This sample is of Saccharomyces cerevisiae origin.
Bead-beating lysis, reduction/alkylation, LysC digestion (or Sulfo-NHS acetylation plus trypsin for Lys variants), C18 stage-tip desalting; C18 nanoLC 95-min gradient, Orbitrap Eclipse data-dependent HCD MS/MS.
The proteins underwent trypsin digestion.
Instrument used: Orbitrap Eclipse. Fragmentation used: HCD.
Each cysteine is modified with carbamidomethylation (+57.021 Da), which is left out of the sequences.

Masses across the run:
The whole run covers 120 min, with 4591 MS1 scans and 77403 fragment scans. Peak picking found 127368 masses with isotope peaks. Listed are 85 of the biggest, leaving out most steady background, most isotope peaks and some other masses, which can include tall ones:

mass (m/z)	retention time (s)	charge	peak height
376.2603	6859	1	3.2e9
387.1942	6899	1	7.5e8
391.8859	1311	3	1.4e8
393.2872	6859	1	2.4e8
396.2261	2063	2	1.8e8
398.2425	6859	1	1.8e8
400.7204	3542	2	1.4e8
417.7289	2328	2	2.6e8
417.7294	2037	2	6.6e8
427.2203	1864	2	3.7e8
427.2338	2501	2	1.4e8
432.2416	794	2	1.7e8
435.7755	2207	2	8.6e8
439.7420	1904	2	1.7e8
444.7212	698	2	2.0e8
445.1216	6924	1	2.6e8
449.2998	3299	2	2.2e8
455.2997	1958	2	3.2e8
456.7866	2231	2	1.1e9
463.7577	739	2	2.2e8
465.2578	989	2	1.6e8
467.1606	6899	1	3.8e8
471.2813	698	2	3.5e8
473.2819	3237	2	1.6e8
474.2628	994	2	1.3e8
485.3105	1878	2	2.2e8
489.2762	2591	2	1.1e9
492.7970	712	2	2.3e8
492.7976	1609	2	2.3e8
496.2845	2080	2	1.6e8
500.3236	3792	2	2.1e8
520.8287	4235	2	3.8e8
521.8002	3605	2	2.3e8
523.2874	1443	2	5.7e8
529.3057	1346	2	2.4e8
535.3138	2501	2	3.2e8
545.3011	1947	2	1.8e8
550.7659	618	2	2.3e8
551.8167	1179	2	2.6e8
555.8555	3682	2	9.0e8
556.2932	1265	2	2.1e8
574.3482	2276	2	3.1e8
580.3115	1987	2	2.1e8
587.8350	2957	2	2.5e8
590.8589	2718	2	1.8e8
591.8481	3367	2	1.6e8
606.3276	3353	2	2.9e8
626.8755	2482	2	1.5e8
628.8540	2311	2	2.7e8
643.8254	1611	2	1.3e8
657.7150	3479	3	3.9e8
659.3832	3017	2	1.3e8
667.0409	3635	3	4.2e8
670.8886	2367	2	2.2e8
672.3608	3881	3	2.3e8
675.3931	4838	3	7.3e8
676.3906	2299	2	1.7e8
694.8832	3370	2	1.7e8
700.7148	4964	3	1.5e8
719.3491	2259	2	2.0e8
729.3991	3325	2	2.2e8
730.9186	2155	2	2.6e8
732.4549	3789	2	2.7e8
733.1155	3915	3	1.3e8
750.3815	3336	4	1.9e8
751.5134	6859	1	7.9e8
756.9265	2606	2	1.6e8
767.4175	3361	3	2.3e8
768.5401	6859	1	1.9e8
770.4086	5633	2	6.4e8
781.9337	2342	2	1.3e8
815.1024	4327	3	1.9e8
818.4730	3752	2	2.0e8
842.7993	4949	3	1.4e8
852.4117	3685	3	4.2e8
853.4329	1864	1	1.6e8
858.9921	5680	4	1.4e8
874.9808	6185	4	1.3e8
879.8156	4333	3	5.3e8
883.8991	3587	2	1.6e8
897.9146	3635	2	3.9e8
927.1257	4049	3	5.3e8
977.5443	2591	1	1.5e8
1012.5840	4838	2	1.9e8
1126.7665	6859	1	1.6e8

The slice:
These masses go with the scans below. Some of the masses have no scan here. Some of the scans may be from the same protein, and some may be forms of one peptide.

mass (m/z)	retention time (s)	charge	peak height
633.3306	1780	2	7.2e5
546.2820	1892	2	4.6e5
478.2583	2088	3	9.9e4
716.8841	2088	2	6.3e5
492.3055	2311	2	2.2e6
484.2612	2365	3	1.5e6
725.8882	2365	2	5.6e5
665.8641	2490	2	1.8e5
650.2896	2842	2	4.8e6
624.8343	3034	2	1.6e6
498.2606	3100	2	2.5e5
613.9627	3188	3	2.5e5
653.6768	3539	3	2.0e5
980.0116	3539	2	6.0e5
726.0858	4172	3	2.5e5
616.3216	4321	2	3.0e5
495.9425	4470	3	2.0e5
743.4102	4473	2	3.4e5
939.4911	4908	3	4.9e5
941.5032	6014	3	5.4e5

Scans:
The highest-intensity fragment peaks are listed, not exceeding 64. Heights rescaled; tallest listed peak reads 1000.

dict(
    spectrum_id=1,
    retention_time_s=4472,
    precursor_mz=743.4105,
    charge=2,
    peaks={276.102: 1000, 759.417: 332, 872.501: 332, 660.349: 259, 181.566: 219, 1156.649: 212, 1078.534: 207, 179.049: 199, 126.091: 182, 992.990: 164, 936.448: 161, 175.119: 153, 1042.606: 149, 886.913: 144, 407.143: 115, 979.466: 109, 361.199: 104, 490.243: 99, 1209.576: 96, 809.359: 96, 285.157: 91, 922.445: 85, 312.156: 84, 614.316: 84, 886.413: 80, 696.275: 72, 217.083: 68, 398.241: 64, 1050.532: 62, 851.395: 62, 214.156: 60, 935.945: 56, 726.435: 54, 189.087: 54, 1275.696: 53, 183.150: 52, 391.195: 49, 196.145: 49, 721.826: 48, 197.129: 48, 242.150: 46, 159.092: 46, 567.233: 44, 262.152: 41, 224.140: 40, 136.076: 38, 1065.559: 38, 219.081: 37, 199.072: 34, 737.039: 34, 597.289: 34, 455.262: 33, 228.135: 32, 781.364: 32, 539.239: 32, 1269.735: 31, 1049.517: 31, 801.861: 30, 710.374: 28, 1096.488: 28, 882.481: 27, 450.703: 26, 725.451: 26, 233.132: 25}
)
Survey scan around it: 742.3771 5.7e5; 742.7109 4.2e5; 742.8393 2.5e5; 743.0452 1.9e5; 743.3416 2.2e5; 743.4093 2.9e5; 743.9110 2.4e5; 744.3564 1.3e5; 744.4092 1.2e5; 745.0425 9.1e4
Marked peaks: imm(K(ac)-NH3) = 126.091 | imm(W) = 159.092 | y1 = 175.119 | a2 = 189.087 | b2-H2O = 199.072 | b2 = 217.083 | b3-H2O = 312.156 | y2 = 361.199 | LNK(ac) internal = 398.241 | y3 = 490.243 | b5-NH3 = 597.289 | b5 = 614.316 | y4 = 660.349 | b6-NH3 = 710.374 | y5 = 759.417 | y6 = 872.501 | y7 = 1042.606 | y8 = 1156.649 | y9 = 1269.735
Assignment: DTLNK(ac)LVK(ac)EWR
Confidence in the match: good, 90%
Close rivals: nothing close

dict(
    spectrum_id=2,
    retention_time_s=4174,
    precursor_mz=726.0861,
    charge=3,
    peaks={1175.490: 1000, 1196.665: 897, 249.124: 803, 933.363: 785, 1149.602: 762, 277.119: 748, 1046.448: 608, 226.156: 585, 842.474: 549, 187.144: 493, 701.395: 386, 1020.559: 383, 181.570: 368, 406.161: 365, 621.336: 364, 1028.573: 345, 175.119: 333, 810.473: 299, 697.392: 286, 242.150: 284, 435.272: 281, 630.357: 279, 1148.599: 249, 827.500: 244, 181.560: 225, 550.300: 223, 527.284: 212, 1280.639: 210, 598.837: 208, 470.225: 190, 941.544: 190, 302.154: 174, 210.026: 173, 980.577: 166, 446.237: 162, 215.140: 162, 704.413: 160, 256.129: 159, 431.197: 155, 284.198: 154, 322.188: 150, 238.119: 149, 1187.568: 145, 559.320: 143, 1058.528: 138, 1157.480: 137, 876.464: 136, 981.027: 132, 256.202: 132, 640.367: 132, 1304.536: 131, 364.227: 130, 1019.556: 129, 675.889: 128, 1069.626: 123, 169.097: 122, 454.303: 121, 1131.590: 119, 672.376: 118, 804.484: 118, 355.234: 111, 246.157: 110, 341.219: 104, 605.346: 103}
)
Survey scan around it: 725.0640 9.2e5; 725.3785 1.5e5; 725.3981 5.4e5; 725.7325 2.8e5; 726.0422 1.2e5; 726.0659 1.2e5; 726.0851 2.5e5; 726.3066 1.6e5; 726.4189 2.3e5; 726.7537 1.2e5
Marked peaks: y1 = 175.119 | PAS-H2O internal = 238.119 | PAS internal = 256.129 | a2 = 256.202 | b2 = 284.198 | GLK(ac) internal = 341.219 | y6++ = 364.227 | LGLK(ac) internal = 454.303 | PASVD internal = 470.225 | b4 = 527.284 | y11++ = 598.837 | b5 = 640.367 | b6 = 697.392 | b7 = 810.473 | y7 = 842.474 | y8 = 941.544 | b8 = 980.577 | y9 = 1028.573 | y11 = 1196.665
Assignment: K(ac)LQDLGLK(ac)PASVDPATIK(ac)R
Confidence in the match: good, 90%
Close rivals: nothing close

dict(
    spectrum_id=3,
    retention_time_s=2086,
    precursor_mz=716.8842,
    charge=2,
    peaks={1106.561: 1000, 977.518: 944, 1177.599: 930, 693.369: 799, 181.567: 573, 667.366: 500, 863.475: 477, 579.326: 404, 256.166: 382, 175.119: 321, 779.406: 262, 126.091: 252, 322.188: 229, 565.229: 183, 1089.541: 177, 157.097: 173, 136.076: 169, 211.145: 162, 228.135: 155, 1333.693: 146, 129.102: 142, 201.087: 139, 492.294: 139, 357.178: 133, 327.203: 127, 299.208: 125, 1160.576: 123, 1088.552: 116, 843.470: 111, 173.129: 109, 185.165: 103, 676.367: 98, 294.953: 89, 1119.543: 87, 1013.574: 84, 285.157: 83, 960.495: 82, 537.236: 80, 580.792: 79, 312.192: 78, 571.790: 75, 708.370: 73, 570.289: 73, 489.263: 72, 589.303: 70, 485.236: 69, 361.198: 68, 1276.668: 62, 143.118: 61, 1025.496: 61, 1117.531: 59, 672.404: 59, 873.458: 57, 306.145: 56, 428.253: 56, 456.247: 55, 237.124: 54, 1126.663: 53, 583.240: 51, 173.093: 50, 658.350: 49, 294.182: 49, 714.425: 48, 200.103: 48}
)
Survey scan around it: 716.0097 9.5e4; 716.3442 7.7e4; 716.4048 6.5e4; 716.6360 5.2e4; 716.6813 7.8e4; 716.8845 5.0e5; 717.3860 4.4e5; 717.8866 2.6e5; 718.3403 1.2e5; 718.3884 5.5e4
Marked peaks: imm(K(ac)-NH3) = 126.091 | a2 = 129.102 | imm(K(ac)) = 143.118 | b2 = 157.097 | AE-CO internal = 173.093 | y1 = 175.119 | AE internal = 201.087 | GVA internal = 228.135 | b3 = 256.166 | NK(ac) internal = 285.157 | a4 = 299.208 | y2 = 322.188 | b4 = 327.203 | GVAE internal = 357.178 | a5 = 428.253 | b5 = 456.247 | AENK(ac) internal = 485.236 | y7++ = 489.263 | y3 = 492.294 | b6 = 570.289 | y4 = 579.326 | y9-NH3++ = 580.792 | y9++ = 589.303 | y5 = 693.369 | prec-NH3++ = 708.370 | y6 = 863.475 | y7-NH3 = 960.495 | y7 = 977.518 | y8-H2O = 1088.552 | y8-NH3 = 1089.541 | y8 = 1106.561 | y9-NH3 = 1160.576 | y9 = 1177.599 | y10 = 1276.668 | y11 = 1333.693
Assignment: VGVAENK(ac)NSK(ac)FR
Confidence in the match: good, 90%
Close rivals: nothing close

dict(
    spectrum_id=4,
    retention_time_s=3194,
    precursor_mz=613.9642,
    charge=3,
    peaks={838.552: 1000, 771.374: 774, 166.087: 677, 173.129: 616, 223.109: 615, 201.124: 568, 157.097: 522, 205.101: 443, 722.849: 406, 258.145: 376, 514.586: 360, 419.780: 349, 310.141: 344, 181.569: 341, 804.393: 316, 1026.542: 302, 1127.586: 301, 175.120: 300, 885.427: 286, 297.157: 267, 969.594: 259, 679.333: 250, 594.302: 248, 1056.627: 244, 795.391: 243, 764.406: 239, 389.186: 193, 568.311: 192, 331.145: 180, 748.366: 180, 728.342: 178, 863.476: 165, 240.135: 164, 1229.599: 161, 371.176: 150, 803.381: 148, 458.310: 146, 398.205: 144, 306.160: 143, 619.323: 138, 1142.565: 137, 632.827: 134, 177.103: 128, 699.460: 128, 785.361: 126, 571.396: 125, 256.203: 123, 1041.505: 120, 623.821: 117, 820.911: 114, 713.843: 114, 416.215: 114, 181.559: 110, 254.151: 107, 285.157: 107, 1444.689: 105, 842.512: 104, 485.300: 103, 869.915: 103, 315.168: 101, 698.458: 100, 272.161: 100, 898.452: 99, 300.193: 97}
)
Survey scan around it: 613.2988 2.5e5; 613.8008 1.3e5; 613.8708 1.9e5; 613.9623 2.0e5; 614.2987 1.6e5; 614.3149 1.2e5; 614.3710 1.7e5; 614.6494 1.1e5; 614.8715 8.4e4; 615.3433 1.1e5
Marked peaks: y1 = 175.120 | a2 = 205.101 | y5 = 594.302 | y10-H2O++ = 623.821 | y10++ = 632.827 | y6 = 764.406 | y13-H2O++ = 795.391 | y13++ = 804.393 | y7 = 863.476 | y14++ = 869.915 | y8 = 1026.542 | y9 = 1127.586
Assignment: TMEDVHTYVK(ac)NFASR
Confidence in the match: firm, 99%
Close rivals: nothing close

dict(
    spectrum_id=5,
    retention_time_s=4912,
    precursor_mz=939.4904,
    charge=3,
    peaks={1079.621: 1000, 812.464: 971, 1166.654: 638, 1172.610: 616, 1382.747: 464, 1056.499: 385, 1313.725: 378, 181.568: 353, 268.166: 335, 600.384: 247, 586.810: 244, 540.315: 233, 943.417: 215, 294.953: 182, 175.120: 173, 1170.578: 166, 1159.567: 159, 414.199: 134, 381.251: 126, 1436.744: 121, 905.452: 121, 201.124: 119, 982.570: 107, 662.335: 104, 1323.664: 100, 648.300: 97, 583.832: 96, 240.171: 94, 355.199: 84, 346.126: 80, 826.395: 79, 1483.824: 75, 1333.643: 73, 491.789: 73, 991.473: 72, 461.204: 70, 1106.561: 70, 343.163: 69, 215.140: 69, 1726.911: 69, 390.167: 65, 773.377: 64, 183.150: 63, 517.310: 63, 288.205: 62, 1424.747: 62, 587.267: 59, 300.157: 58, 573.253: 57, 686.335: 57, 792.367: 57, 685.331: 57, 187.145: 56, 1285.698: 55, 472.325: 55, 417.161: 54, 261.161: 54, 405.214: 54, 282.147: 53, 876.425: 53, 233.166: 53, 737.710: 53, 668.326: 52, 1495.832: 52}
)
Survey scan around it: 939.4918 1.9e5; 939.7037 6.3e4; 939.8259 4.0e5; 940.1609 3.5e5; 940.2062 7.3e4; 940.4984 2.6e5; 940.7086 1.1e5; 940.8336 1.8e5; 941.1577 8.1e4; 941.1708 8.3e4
Marked peaks: y1 = 175.120 | a2 = 187.145 | b2 = 215.140 | PK(ac)-CO internal = 240.171 | PK(ac) internal = 268.166 | EK(ac)-H2O internal = 282.147 | y2 = 288.205 | EK(ac) internal = 300.157 | VNE internal = 343.163 | TED internal = 346.126 | SPK(ac) internal = 355.199 | K(ac)FS internal = 405.214 | NEK(ac) internal = 414.199 | TEDA internal = 417.161 | y4 = 472.325 | y8++ = 491.789 | y9++ = 540.315 | y10++ = 583.832 | b6 = 587.267 | y5 = 600.384 | b7-H2O = 668.326 | b7 = 686.335 | b8 = 773.377 | y7 = 812.464 | b9-H2O = 826.395 | y8 = 982.570 | b10 = 991.473 | y9 = 1079.621 | y10 = 1166.654 | y11 = 1313.725 | b13 = 1333.643 | y12 = 1483.824 | y14 = 1726.911
Assignment: ITEDAGVSAFVNEK(ac)FSPK(ac)PDQALIR
Confidence in the match: good, 90%
Close rivals: nothing close

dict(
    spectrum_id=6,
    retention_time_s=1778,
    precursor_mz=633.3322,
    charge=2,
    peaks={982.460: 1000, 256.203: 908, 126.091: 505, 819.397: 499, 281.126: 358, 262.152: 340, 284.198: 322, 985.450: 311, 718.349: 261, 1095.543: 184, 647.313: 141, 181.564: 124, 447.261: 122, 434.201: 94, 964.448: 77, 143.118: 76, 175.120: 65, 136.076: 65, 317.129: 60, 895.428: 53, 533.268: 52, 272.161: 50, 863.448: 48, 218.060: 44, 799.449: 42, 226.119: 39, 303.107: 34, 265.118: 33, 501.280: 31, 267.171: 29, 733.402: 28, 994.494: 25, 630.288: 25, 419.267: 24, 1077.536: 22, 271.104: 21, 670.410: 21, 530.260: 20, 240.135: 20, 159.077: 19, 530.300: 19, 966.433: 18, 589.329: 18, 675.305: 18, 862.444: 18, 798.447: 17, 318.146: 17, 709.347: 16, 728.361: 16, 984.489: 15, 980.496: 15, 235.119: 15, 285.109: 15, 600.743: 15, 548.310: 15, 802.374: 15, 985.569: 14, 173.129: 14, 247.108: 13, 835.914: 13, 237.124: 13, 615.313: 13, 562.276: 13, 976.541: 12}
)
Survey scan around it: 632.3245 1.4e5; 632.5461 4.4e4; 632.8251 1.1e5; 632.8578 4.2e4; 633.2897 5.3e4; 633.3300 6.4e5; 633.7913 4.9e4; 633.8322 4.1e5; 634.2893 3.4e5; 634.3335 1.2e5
Marked peaks: imm(K(ac)-NH3) = 126.091 | imm(Y) = 136.076 | a1 = 143.118 | y1 = 175.120 | YT-CO internal = 237.124 | YT-H2O internal = 247.108 | a2 = 256.203 | y2 = 262.152 | YT internal = 265.118 | b2-NH3 = 267.171 | b2 = 284.198 | a3 = 419.267 | y4 = 434.201 | b3 = 447.261 | b4-H2O = 530.300 | y5 = 533.268 | b4 = 548.310 | y6-NH3 = 630.288 | y6 = 647.313 | y7 = 718.349 | y8-NH3 = 802.374 | y8 = 819.397 | y9-H2O = 964.448 | y9 = 982.460 | y10-H2O = 1077.536 | y10 = 1095.543
Assignment: K(ac)LYTANVGDSR
Confidence in the match: firm, 99%
Close rivals: nothing close

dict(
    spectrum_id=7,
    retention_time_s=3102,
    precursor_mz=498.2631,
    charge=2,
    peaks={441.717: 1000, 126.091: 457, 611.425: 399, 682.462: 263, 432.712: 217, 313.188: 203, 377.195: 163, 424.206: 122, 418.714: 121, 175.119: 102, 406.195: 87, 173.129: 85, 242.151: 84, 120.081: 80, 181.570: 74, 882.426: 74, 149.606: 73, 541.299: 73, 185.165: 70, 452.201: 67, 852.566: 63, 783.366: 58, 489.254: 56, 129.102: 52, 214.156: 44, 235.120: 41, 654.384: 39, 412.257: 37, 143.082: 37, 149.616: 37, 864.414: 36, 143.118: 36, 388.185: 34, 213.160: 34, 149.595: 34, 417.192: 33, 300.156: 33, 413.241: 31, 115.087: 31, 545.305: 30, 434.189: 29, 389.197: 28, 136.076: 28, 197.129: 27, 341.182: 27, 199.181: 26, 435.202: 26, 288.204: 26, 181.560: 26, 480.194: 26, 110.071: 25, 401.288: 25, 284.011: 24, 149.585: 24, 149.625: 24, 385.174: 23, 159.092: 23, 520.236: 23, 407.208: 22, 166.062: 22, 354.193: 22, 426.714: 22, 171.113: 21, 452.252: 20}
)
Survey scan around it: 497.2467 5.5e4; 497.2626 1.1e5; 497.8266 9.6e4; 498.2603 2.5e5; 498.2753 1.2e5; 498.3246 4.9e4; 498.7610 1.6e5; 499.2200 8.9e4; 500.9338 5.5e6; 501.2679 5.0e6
Marked peaks: no ion series assigned
Assignment: no peptide assigned

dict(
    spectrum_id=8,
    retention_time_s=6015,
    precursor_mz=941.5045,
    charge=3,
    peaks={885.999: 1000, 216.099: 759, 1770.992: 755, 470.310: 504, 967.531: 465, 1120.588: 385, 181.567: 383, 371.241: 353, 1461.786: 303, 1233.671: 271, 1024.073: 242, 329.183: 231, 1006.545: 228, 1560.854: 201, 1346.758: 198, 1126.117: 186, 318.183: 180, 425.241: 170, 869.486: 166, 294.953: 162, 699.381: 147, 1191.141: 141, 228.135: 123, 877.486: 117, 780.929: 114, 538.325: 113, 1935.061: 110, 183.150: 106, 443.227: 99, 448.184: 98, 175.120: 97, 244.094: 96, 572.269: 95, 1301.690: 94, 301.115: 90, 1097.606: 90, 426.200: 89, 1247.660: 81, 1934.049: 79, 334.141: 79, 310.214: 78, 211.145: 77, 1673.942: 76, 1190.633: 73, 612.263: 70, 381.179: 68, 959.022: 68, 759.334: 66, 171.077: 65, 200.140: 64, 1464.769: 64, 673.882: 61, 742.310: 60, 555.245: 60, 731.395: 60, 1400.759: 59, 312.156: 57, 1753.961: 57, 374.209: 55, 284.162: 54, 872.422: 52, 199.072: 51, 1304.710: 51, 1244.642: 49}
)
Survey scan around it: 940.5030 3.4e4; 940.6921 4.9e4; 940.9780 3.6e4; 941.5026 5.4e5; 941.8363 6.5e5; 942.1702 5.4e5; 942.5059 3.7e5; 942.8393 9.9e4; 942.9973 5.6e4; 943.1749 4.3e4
Marked peaks: y1 = 175.120 | PI-CO internal = 183.150 | b2-NH3 = 199.072 | NL-CO internal = 200.140 | PI internal = 211.145 | b2 = 216.099 | NL internal = 228.135 | NE internal = 244.094 | NEG internal = 301.115 | PIV internal = 310.214 | b3-NH3 = 312.156 | GFL internal = 318.183 | b3 = 329.183 | EGF internal = 334.141 | y3 = 371.241 | LYP internal = 374.209 | PIVD internal = 425.241 | b4-NH3 = 426.200 | b4 = 443.227 | NEGF internal = 448.184 | y4 = 470.310 | PIVDL internal = 538.325 | b5-NH3 = 555.245 | b5 = 572.269 | b6-NH3 = 612.263 | y11++ = 673.882 | y6 = 699.381 | y12++ = 731.395 | b7-NH3 = 759.334 | y13++ = 780.929 | y7 = 869.486 | b8-NH3 = 872.422 | y15-NH3++ = 877.486 | y15++ = 885.999 | y16-NH3++ = 959.022 | y16++ = 967.531 | y8 = 1006.545 | y17++ = 1024.073 | y18++ = 1097.606 | y9 = 1120.588 | y19++ = 1126.117 | y20++ = 1190.633 | y20++ M+1 = 1191.141 | y10 = 1233.671 | b11-H2O = 1244.642 | y21++ = 1247.660 | y11 = 1346.758 | y12 = 1461.786 | y13 = 1560.854 | y14 = 1673.942 | y15-NH3 = 1753.961 | y15 = 1770.992 | y16 = 1934.049 | y16 M+1 = 1935.061
Assignment: TNLNEGFLYPIVDLLNHK(ac)NDVPVR
Confidence in the match: firm, 99%
Close rivals: nothing close

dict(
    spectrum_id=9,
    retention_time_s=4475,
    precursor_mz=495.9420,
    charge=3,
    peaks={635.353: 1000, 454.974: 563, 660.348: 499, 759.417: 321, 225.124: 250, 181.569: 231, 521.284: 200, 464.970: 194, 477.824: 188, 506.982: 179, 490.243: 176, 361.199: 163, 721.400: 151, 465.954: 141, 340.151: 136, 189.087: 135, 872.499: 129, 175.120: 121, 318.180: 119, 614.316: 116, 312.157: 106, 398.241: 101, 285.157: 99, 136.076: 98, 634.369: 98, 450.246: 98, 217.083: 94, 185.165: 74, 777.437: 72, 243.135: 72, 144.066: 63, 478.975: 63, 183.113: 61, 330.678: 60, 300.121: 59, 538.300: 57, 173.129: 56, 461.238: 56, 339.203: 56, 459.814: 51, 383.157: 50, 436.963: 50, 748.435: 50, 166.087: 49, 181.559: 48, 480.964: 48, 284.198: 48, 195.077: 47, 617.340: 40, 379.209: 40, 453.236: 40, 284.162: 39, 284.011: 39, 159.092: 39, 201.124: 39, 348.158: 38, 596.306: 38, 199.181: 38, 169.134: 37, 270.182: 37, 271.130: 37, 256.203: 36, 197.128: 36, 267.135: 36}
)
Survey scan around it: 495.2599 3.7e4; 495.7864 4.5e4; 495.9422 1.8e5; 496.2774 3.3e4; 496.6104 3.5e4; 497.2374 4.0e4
Same neutral mass as scan 1, at another charge and at about the same time. Shared peaks include scan 1's b2, b5, y1, y2, y3, y4, y5 and y6.
Marked peaks: imm(W) = 159.092 | y1 = 175.120 | a2 = 189.087 | b2 = 217.083 | b3-H2O = 312.157 | y4++ = 330.678 | y2 = 361.199 | LNK(ac) internal = 398.241 | y3 = 490.243 | b5-H2O = 596.306 | b5 = 614.316 | y4 = 660.348 | y5 = 759.417 | y6 = 872.499
Assignment: DTLNK(ac)LVK(ac)EWR
Confidence in the match: good, 90%
Close rivals: nothing close

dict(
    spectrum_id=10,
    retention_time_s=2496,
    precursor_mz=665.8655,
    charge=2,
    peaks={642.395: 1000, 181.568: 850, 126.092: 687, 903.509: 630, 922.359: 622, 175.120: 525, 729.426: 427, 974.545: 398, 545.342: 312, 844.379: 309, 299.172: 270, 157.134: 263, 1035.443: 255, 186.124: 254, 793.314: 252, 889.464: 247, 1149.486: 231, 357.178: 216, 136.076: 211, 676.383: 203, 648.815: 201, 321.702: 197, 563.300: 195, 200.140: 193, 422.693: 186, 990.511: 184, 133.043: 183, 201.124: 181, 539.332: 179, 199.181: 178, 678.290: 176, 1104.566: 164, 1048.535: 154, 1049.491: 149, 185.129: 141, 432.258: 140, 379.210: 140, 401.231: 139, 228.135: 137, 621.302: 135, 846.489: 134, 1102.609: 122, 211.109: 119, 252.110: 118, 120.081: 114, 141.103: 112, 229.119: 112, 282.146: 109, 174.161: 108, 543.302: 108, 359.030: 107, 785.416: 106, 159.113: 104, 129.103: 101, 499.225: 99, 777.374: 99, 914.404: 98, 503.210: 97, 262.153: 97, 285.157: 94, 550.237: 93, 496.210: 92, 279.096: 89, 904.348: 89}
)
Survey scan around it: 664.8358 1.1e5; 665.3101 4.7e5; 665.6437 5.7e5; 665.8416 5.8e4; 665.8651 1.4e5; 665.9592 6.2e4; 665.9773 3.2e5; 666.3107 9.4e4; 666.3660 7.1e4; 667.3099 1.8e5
Marked peaks: imm(K(ac)-NH3) = 126.092 | y1 = 175.120 | a2 = 201.124 | b2-H2O = 211.109 | GGL internal = 228.135 | b2 = 229.119 | y2 = 262.153 | AGGL internal = 299.172 | b3 = 357.178 | y3 = 432.258 | y4 = 563.300 | y5 = 676.383 | y7 = 846.489 | y8 = 903.509 | y9 = 974.545 | y10 = 1102.609
Assignment: VEQAGGLIMK(ac)SR
Confidence in the match: firm, 99%
Close rivals: nothing close

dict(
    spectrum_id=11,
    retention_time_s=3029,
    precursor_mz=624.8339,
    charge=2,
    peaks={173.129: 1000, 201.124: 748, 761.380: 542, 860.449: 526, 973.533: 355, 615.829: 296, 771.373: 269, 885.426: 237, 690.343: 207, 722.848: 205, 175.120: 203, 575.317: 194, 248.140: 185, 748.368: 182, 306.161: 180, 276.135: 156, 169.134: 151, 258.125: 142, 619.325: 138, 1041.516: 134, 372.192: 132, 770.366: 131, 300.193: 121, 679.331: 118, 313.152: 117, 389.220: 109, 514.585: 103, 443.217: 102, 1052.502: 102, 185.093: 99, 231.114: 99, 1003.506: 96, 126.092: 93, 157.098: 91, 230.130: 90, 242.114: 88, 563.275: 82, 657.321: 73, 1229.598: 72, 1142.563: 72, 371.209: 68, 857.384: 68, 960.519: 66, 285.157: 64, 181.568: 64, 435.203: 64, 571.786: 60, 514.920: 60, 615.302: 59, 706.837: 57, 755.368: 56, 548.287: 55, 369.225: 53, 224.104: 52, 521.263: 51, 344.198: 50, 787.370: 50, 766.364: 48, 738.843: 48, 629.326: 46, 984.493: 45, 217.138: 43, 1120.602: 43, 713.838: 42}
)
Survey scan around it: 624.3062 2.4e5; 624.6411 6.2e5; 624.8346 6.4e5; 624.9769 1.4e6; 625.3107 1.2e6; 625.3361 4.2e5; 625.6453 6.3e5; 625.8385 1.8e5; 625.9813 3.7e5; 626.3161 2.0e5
Marked peaks: y1 = 175.120 | a2 = 248.140 | b2-H2O = 258.125 | b2 = 276.135 | b3-H2O = 371.209 | b3-NH3 = 372.192 | b3 = 389.220 | y5 = 575.317 | prec-H2O++ = 615.829 | b6-NH3 = 657.321 | y6 = 690.343 | y7 = 761.380 | y8 = 860.449 | y9 = 973.533 | y10 = 1120.602
Assignment: QFIVADTAIDR
Confidence in the match: firm, 99%
Close rivals: nothing close

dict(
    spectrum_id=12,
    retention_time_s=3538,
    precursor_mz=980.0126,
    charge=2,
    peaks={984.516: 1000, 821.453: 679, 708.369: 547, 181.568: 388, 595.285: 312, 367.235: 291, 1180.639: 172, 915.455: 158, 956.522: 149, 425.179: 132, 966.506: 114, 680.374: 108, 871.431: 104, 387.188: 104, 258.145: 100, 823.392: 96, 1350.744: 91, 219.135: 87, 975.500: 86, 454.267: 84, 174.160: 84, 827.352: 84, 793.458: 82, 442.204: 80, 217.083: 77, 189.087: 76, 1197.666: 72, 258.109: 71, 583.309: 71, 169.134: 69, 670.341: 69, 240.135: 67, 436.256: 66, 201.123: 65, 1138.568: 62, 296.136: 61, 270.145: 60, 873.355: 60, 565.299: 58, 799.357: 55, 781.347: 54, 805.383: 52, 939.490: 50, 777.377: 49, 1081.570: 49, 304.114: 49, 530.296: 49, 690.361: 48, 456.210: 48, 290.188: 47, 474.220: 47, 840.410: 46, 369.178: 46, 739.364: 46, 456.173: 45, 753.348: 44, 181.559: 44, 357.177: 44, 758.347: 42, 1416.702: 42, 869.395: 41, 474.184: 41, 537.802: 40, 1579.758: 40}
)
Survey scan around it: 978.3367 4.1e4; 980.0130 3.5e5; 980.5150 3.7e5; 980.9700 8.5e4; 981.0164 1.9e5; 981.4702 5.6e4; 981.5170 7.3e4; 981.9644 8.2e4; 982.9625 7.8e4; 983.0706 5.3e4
Marked peaks: ST internal = 189.087 | y2-H2O = 201.123 | SE internal = 217.083 | y2 = 219.135 | K(ac)S-H2O internal = 240.135 | K(ac)S internal = 258.145 | b3 = 296.136 | SES internal = 304.114 | PVK(ac) internal = 367.235 | K(ac)SE-H2O internal = 369.178 | K(ac)SE internal = 387.188 | b4 = 425.179 | PVK(ac)S internal = 454.267 | K(ac)SES internal = 474.220 | YPVK(ac) internal = 530.296 | PVK(ac)SE internal = 583.309 | b5 = 595.285 | PVK(ac)SES internal = 670.341 | a6 = 680.374 | b6-H2O = 690.361 | b6 = 708.369 | a7 = 793.458 | b7 = 821.453 | a8 = 956.522 | b8-H2O = 966.506 | y9 = 975.500 | b8 = 984.516 | b9 = 1081.570 | y10 = 1138.568 | b10 = 1180.639 | b11 = 1350.744
Assignment: GTHEK(ac)LLYPVK(ac)SESSTV
Confidence in the match: good, 90%
Close rivals: nothing close

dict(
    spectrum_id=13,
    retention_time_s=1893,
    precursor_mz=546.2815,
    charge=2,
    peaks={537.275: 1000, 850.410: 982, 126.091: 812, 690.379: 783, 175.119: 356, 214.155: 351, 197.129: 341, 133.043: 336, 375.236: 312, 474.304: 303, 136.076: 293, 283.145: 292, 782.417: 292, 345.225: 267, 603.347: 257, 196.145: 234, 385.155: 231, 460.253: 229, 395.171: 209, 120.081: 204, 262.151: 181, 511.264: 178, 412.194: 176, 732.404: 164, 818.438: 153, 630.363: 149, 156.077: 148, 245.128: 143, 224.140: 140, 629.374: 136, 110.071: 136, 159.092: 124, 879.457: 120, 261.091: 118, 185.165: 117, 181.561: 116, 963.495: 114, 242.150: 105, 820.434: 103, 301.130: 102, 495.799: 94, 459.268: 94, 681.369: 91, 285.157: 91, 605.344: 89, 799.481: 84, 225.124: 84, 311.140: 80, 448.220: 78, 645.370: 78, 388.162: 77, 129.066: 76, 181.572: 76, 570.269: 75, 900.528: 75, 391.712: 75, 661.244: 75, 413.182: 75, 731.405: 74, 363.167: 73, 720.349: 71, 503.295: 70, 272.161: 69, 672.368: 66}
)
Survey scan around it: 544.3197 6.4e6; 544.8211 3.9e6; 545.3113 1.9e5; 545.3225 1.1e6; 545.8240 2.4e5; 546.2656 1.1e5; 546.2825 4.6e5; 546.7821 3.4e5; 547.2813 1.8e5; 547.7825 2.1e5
Marked peaks: imm(C(cam)) = 133.043 | y1 = 175.119 | a2 = 214.155 | b2-H2O = 224.140 | b2-NH3 = 225.124 | b2 = 242.150 | y2-NH3 = 245.128 | y2 = 262.151 | y3 = 375.236 | b3-NH3 = 385.155 | y4 = 474.304 | prec-H2O++ = 537.275 | y5 = 603.347 | y6-H2O = 672.368 | y6 = 690.379 | y7 = 850.410 | y8 = 963.495
Assignment: QLCSEVLSR
Confidence in the match: firm, 99%
Close rivals: nothing close

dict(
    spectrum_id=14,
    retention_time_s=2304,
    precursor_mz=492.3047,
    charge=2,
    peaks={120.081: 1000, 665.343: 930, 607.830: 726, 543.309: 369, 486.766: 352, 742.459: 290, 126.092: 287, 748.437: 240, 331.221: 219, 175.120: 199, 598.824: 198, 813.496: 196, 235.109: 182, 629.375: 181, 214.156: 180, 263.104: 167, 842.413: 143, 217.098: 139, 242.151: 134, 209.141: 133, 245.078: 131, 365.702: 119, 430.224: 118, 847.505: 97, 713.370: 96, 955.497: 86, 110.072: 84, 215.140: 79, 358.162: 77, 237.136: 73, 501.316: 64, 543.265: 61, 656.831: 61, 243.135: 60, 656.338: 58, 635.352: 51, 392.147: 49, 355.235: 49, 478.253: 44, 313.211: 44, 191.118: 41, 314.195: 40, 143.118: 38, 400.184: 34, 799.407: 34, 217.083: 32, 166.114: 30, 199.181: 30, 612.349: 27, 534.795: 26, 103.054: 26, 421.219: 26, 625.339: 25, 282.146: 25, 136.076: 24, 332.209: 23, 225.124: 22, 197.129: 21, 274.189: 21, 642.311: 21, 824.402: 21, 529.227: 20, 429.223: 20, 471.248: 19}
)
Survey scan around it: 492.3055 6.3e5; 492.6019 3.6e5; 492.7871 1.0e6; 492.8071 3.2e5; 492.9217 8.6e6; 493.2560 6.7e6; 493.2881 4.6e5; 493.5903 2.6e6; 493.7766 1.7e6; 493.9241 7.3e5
Marked peaks: imm(K(ac)-NH3) = 126.092 | a1 = 143.118 | y1 = 175.120 | a2 = 214.156 | b2-NH3 = 225.124 | b2 = 242.151 | y2 = 274.189 | b3 = 355.235 | y4 = 501.316 | y5-NH3 = 612.349 | y5 = 629.375 | y6 = 742.459 | y7 = 813.496
Assignment: K(ac)AIQNLVR
Confidence in the match: firm, 99%
Close rivals: nothing close

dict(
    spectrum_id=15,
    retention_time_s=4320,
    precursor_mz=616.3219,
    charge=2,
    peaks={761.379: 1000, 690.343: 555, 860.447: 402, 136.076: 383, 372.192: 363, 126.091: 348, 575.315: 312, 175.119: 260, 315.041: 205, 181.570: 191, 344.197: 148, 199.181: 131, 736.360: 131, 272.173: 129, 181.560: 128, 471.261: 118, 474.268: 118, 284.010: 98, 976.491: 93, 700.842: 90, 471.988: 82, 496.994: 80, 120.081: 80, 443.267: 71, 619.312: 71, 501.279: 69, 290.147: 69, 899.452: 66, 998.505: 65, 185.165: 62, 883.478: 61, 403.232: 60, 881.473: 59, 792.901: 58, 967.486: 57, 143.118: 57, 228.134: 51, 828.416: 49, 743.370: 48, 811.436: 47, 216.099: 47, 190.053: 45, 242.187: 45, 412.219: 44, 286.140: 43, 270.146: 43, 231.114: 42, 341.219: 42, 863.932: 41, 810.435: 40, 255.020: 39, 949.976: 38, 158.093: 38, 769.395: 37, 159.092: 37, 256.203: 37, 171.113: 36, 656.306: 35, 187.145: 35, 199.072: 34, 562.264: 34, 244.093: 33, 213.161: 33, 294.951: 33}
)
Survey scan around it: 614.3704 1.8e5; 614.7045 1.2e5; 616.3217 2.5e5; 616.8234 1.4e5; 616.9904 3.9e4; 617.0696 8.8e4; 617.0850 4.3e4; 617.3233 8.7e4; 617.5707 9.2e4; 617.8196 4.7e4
Against scan 11, the neutral mass is about 17.02 Da lighter. The peaks in common include scan 11's y1, y5, y6, y7 and y8. Shifted by that mass: that scan's b3 to 372.192.
Marked peaks: imm(F) = 120.081 | VA-CO internal = 143.118 | y1-NH3 = 158.093 | VA internal = 171.113 | y1 = 175.119 | IV-CO internal = 185.165 | IV internal = 213.161 | a2 = 231.114 | VAD internal = 286.140 | y2 = 290.147 | a3 = 344.197 | b3 = 372.192 | y3 = 403.232 | a4 = 443.267 | b4 = 471.261 | y4 = 474.268 | y5 = 575.315 | y6 = 690.343 | y7-H2O = 743.370 | y7 = 761.379 | y8 = 860.447
Assignment: (pyro)-QFIVADTAIDR
Confidence in the match: firm, 99%
Close rivals: nothing close

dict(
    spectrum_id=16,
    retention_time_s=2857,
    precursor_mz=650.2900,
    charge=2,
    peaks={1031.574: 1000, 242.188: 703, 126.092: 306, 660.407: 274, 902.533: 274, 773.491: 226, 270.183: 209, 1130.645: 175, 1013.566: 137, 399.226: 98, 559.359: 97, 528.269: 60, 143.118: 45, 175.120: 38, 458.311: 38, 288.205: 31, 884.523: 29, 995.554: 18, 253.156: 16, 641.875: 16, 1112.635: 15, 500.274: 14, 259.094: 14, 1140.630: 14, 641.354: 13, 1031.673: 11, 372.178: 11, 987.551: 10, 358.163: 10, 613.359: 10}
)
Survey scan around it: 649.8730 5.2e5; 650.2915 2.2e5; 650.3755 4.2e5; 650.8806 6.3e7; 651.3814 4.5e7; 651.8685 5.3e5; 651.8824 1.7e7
Marked peaks: no ion series assigned
Assignment: none found

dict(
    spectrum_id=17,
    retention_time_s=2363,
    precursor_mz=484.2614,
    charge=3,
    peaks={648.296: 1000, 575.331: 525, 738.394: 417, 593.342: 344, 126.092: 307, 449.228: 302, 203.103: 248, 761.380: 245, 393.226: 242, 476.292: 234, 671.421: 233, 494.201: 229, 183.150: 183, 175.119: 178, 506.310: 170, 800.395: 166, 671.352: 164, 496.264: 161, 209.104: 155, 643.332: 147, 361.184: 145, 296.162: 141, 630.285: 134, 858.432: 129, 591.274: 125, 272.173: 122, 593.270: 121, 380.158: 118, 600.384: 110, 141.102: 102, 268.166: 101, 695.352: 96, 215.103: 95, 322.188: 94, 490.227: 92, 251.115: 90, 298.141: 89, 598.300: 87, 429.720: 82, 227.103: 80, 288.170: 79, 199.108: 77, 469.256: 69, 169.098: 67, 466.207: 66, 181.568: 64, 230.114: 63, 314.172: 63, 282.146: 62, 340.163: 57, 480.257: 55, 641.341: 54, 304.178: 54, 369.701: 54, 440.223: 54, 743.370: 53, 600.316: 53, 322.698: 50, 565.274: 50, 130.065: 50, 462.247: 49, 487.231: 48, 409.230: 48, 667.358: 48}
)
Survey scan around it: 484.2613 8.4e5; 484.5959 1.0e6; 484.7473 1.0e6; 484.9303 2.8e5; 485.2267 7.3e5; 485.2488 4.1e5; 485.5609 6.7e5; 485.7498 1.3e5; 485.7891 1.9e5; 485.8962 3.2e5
Marked peaks: y1 = 175.119 | b2 = 209.104 | PIG internal = 268.166 | b6-H2O++ = 288.170 | b3-H2O = 304.178 | b3 = 322.188 | y3 = 361.184 | b4 = 393.226 | y8++ = 429.720 | y4 = 490.227 | b5 = 506.310 | b6-H2O = 575.331 | y5 = 591.274 | b6 = 593.342 | y6-H2O = 630.285 | y6 = 648.296 | y7-H2O = 743.370 | y7 = 761.380 | y8 = 858.432
Assignment: HALALSPIGTEGER
Confidence in the match: firm, 99%
Close rivals: nothing close

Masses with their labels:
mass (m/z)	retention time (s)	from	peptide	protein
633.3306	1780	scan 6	K(ac)LYTANVGDSR	PTC1
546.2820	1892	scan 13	QLCSEVLSR	EMI2
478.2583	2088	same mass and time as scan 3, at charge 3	VGVAENK(ac)NSK(ac)FR	PTC1
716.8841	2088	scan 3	VGVAENK(ac)NSK(ac)FR	PTC1
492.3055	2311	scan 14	K(ac)AIQNLVR	EMI2
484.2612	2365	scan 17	HALALSPIGTEGER	EMI2
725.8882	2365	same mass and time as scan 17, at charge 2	HALALSPIGTEGER	EMI2
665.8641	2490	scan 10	VEQAGGLIMK(ac)SR	PTC1
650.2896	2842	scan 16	unassigned	-
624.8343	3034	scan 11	QFIVADTAIDR	EFM1
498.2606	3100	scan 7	unassigned	-
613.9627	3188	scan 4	TMEDVHTYVK(ac)NFASR	PTC1
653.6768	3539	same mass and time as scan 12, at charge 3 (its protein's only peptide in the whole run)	GTHEK(ac)LLYPVK(ac)SESSTV	PDR16 (rests on one peptide)
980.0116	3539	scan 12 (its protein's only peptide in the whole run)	GTHEK(ac)LLYPVK(ac)SESSTV	PDR16 (rests on one peptide)
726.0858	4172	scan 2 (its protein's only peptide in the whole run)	K(ac)LQDLGLK(ac)PASVDPATIK(ac)R	TFA2 (rests on one peptide)
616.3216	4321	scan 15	(pyro)-QFIVADTAIDR	EFM1
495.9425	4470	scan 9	DTLNK(ac)LVK(ac)EWR	EFM1
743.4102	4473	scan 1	DTLNK(ac)LVK(ac)EWR	EFM1
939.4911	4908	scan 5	ITEDAGVSAFVNEK(ac)FSPK(ac)PDQALIR	EFM1
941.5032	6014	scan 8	TNLNEGFLYPIVDLLNHK(ac)NDVPVR	EFM1

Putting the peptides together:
- Scans 1, 5, 8, 9, 11 and 15: 4 peptides of Protein-lysine N-methyltransferase EFM1 (EFM1, P38732). These scans cover residues 29-53, 139-149, 229-252 and 552-562 of its 585 residues.
- Scans 3, 4, 6 and 10: 4 peptides of Protein phosphatase 2C homolog 1 (PTC1, P35182). These scans cover residues 21-32, 34-48, 142-152 and 179-190 of its 281 residues.
- Scans 13, 14 and 17: 3 peptides of Putative glucokinase-2 (EMI2, Q04409). These scans cover residues 367-375, 405-412 and 465-478 of its 500 residues.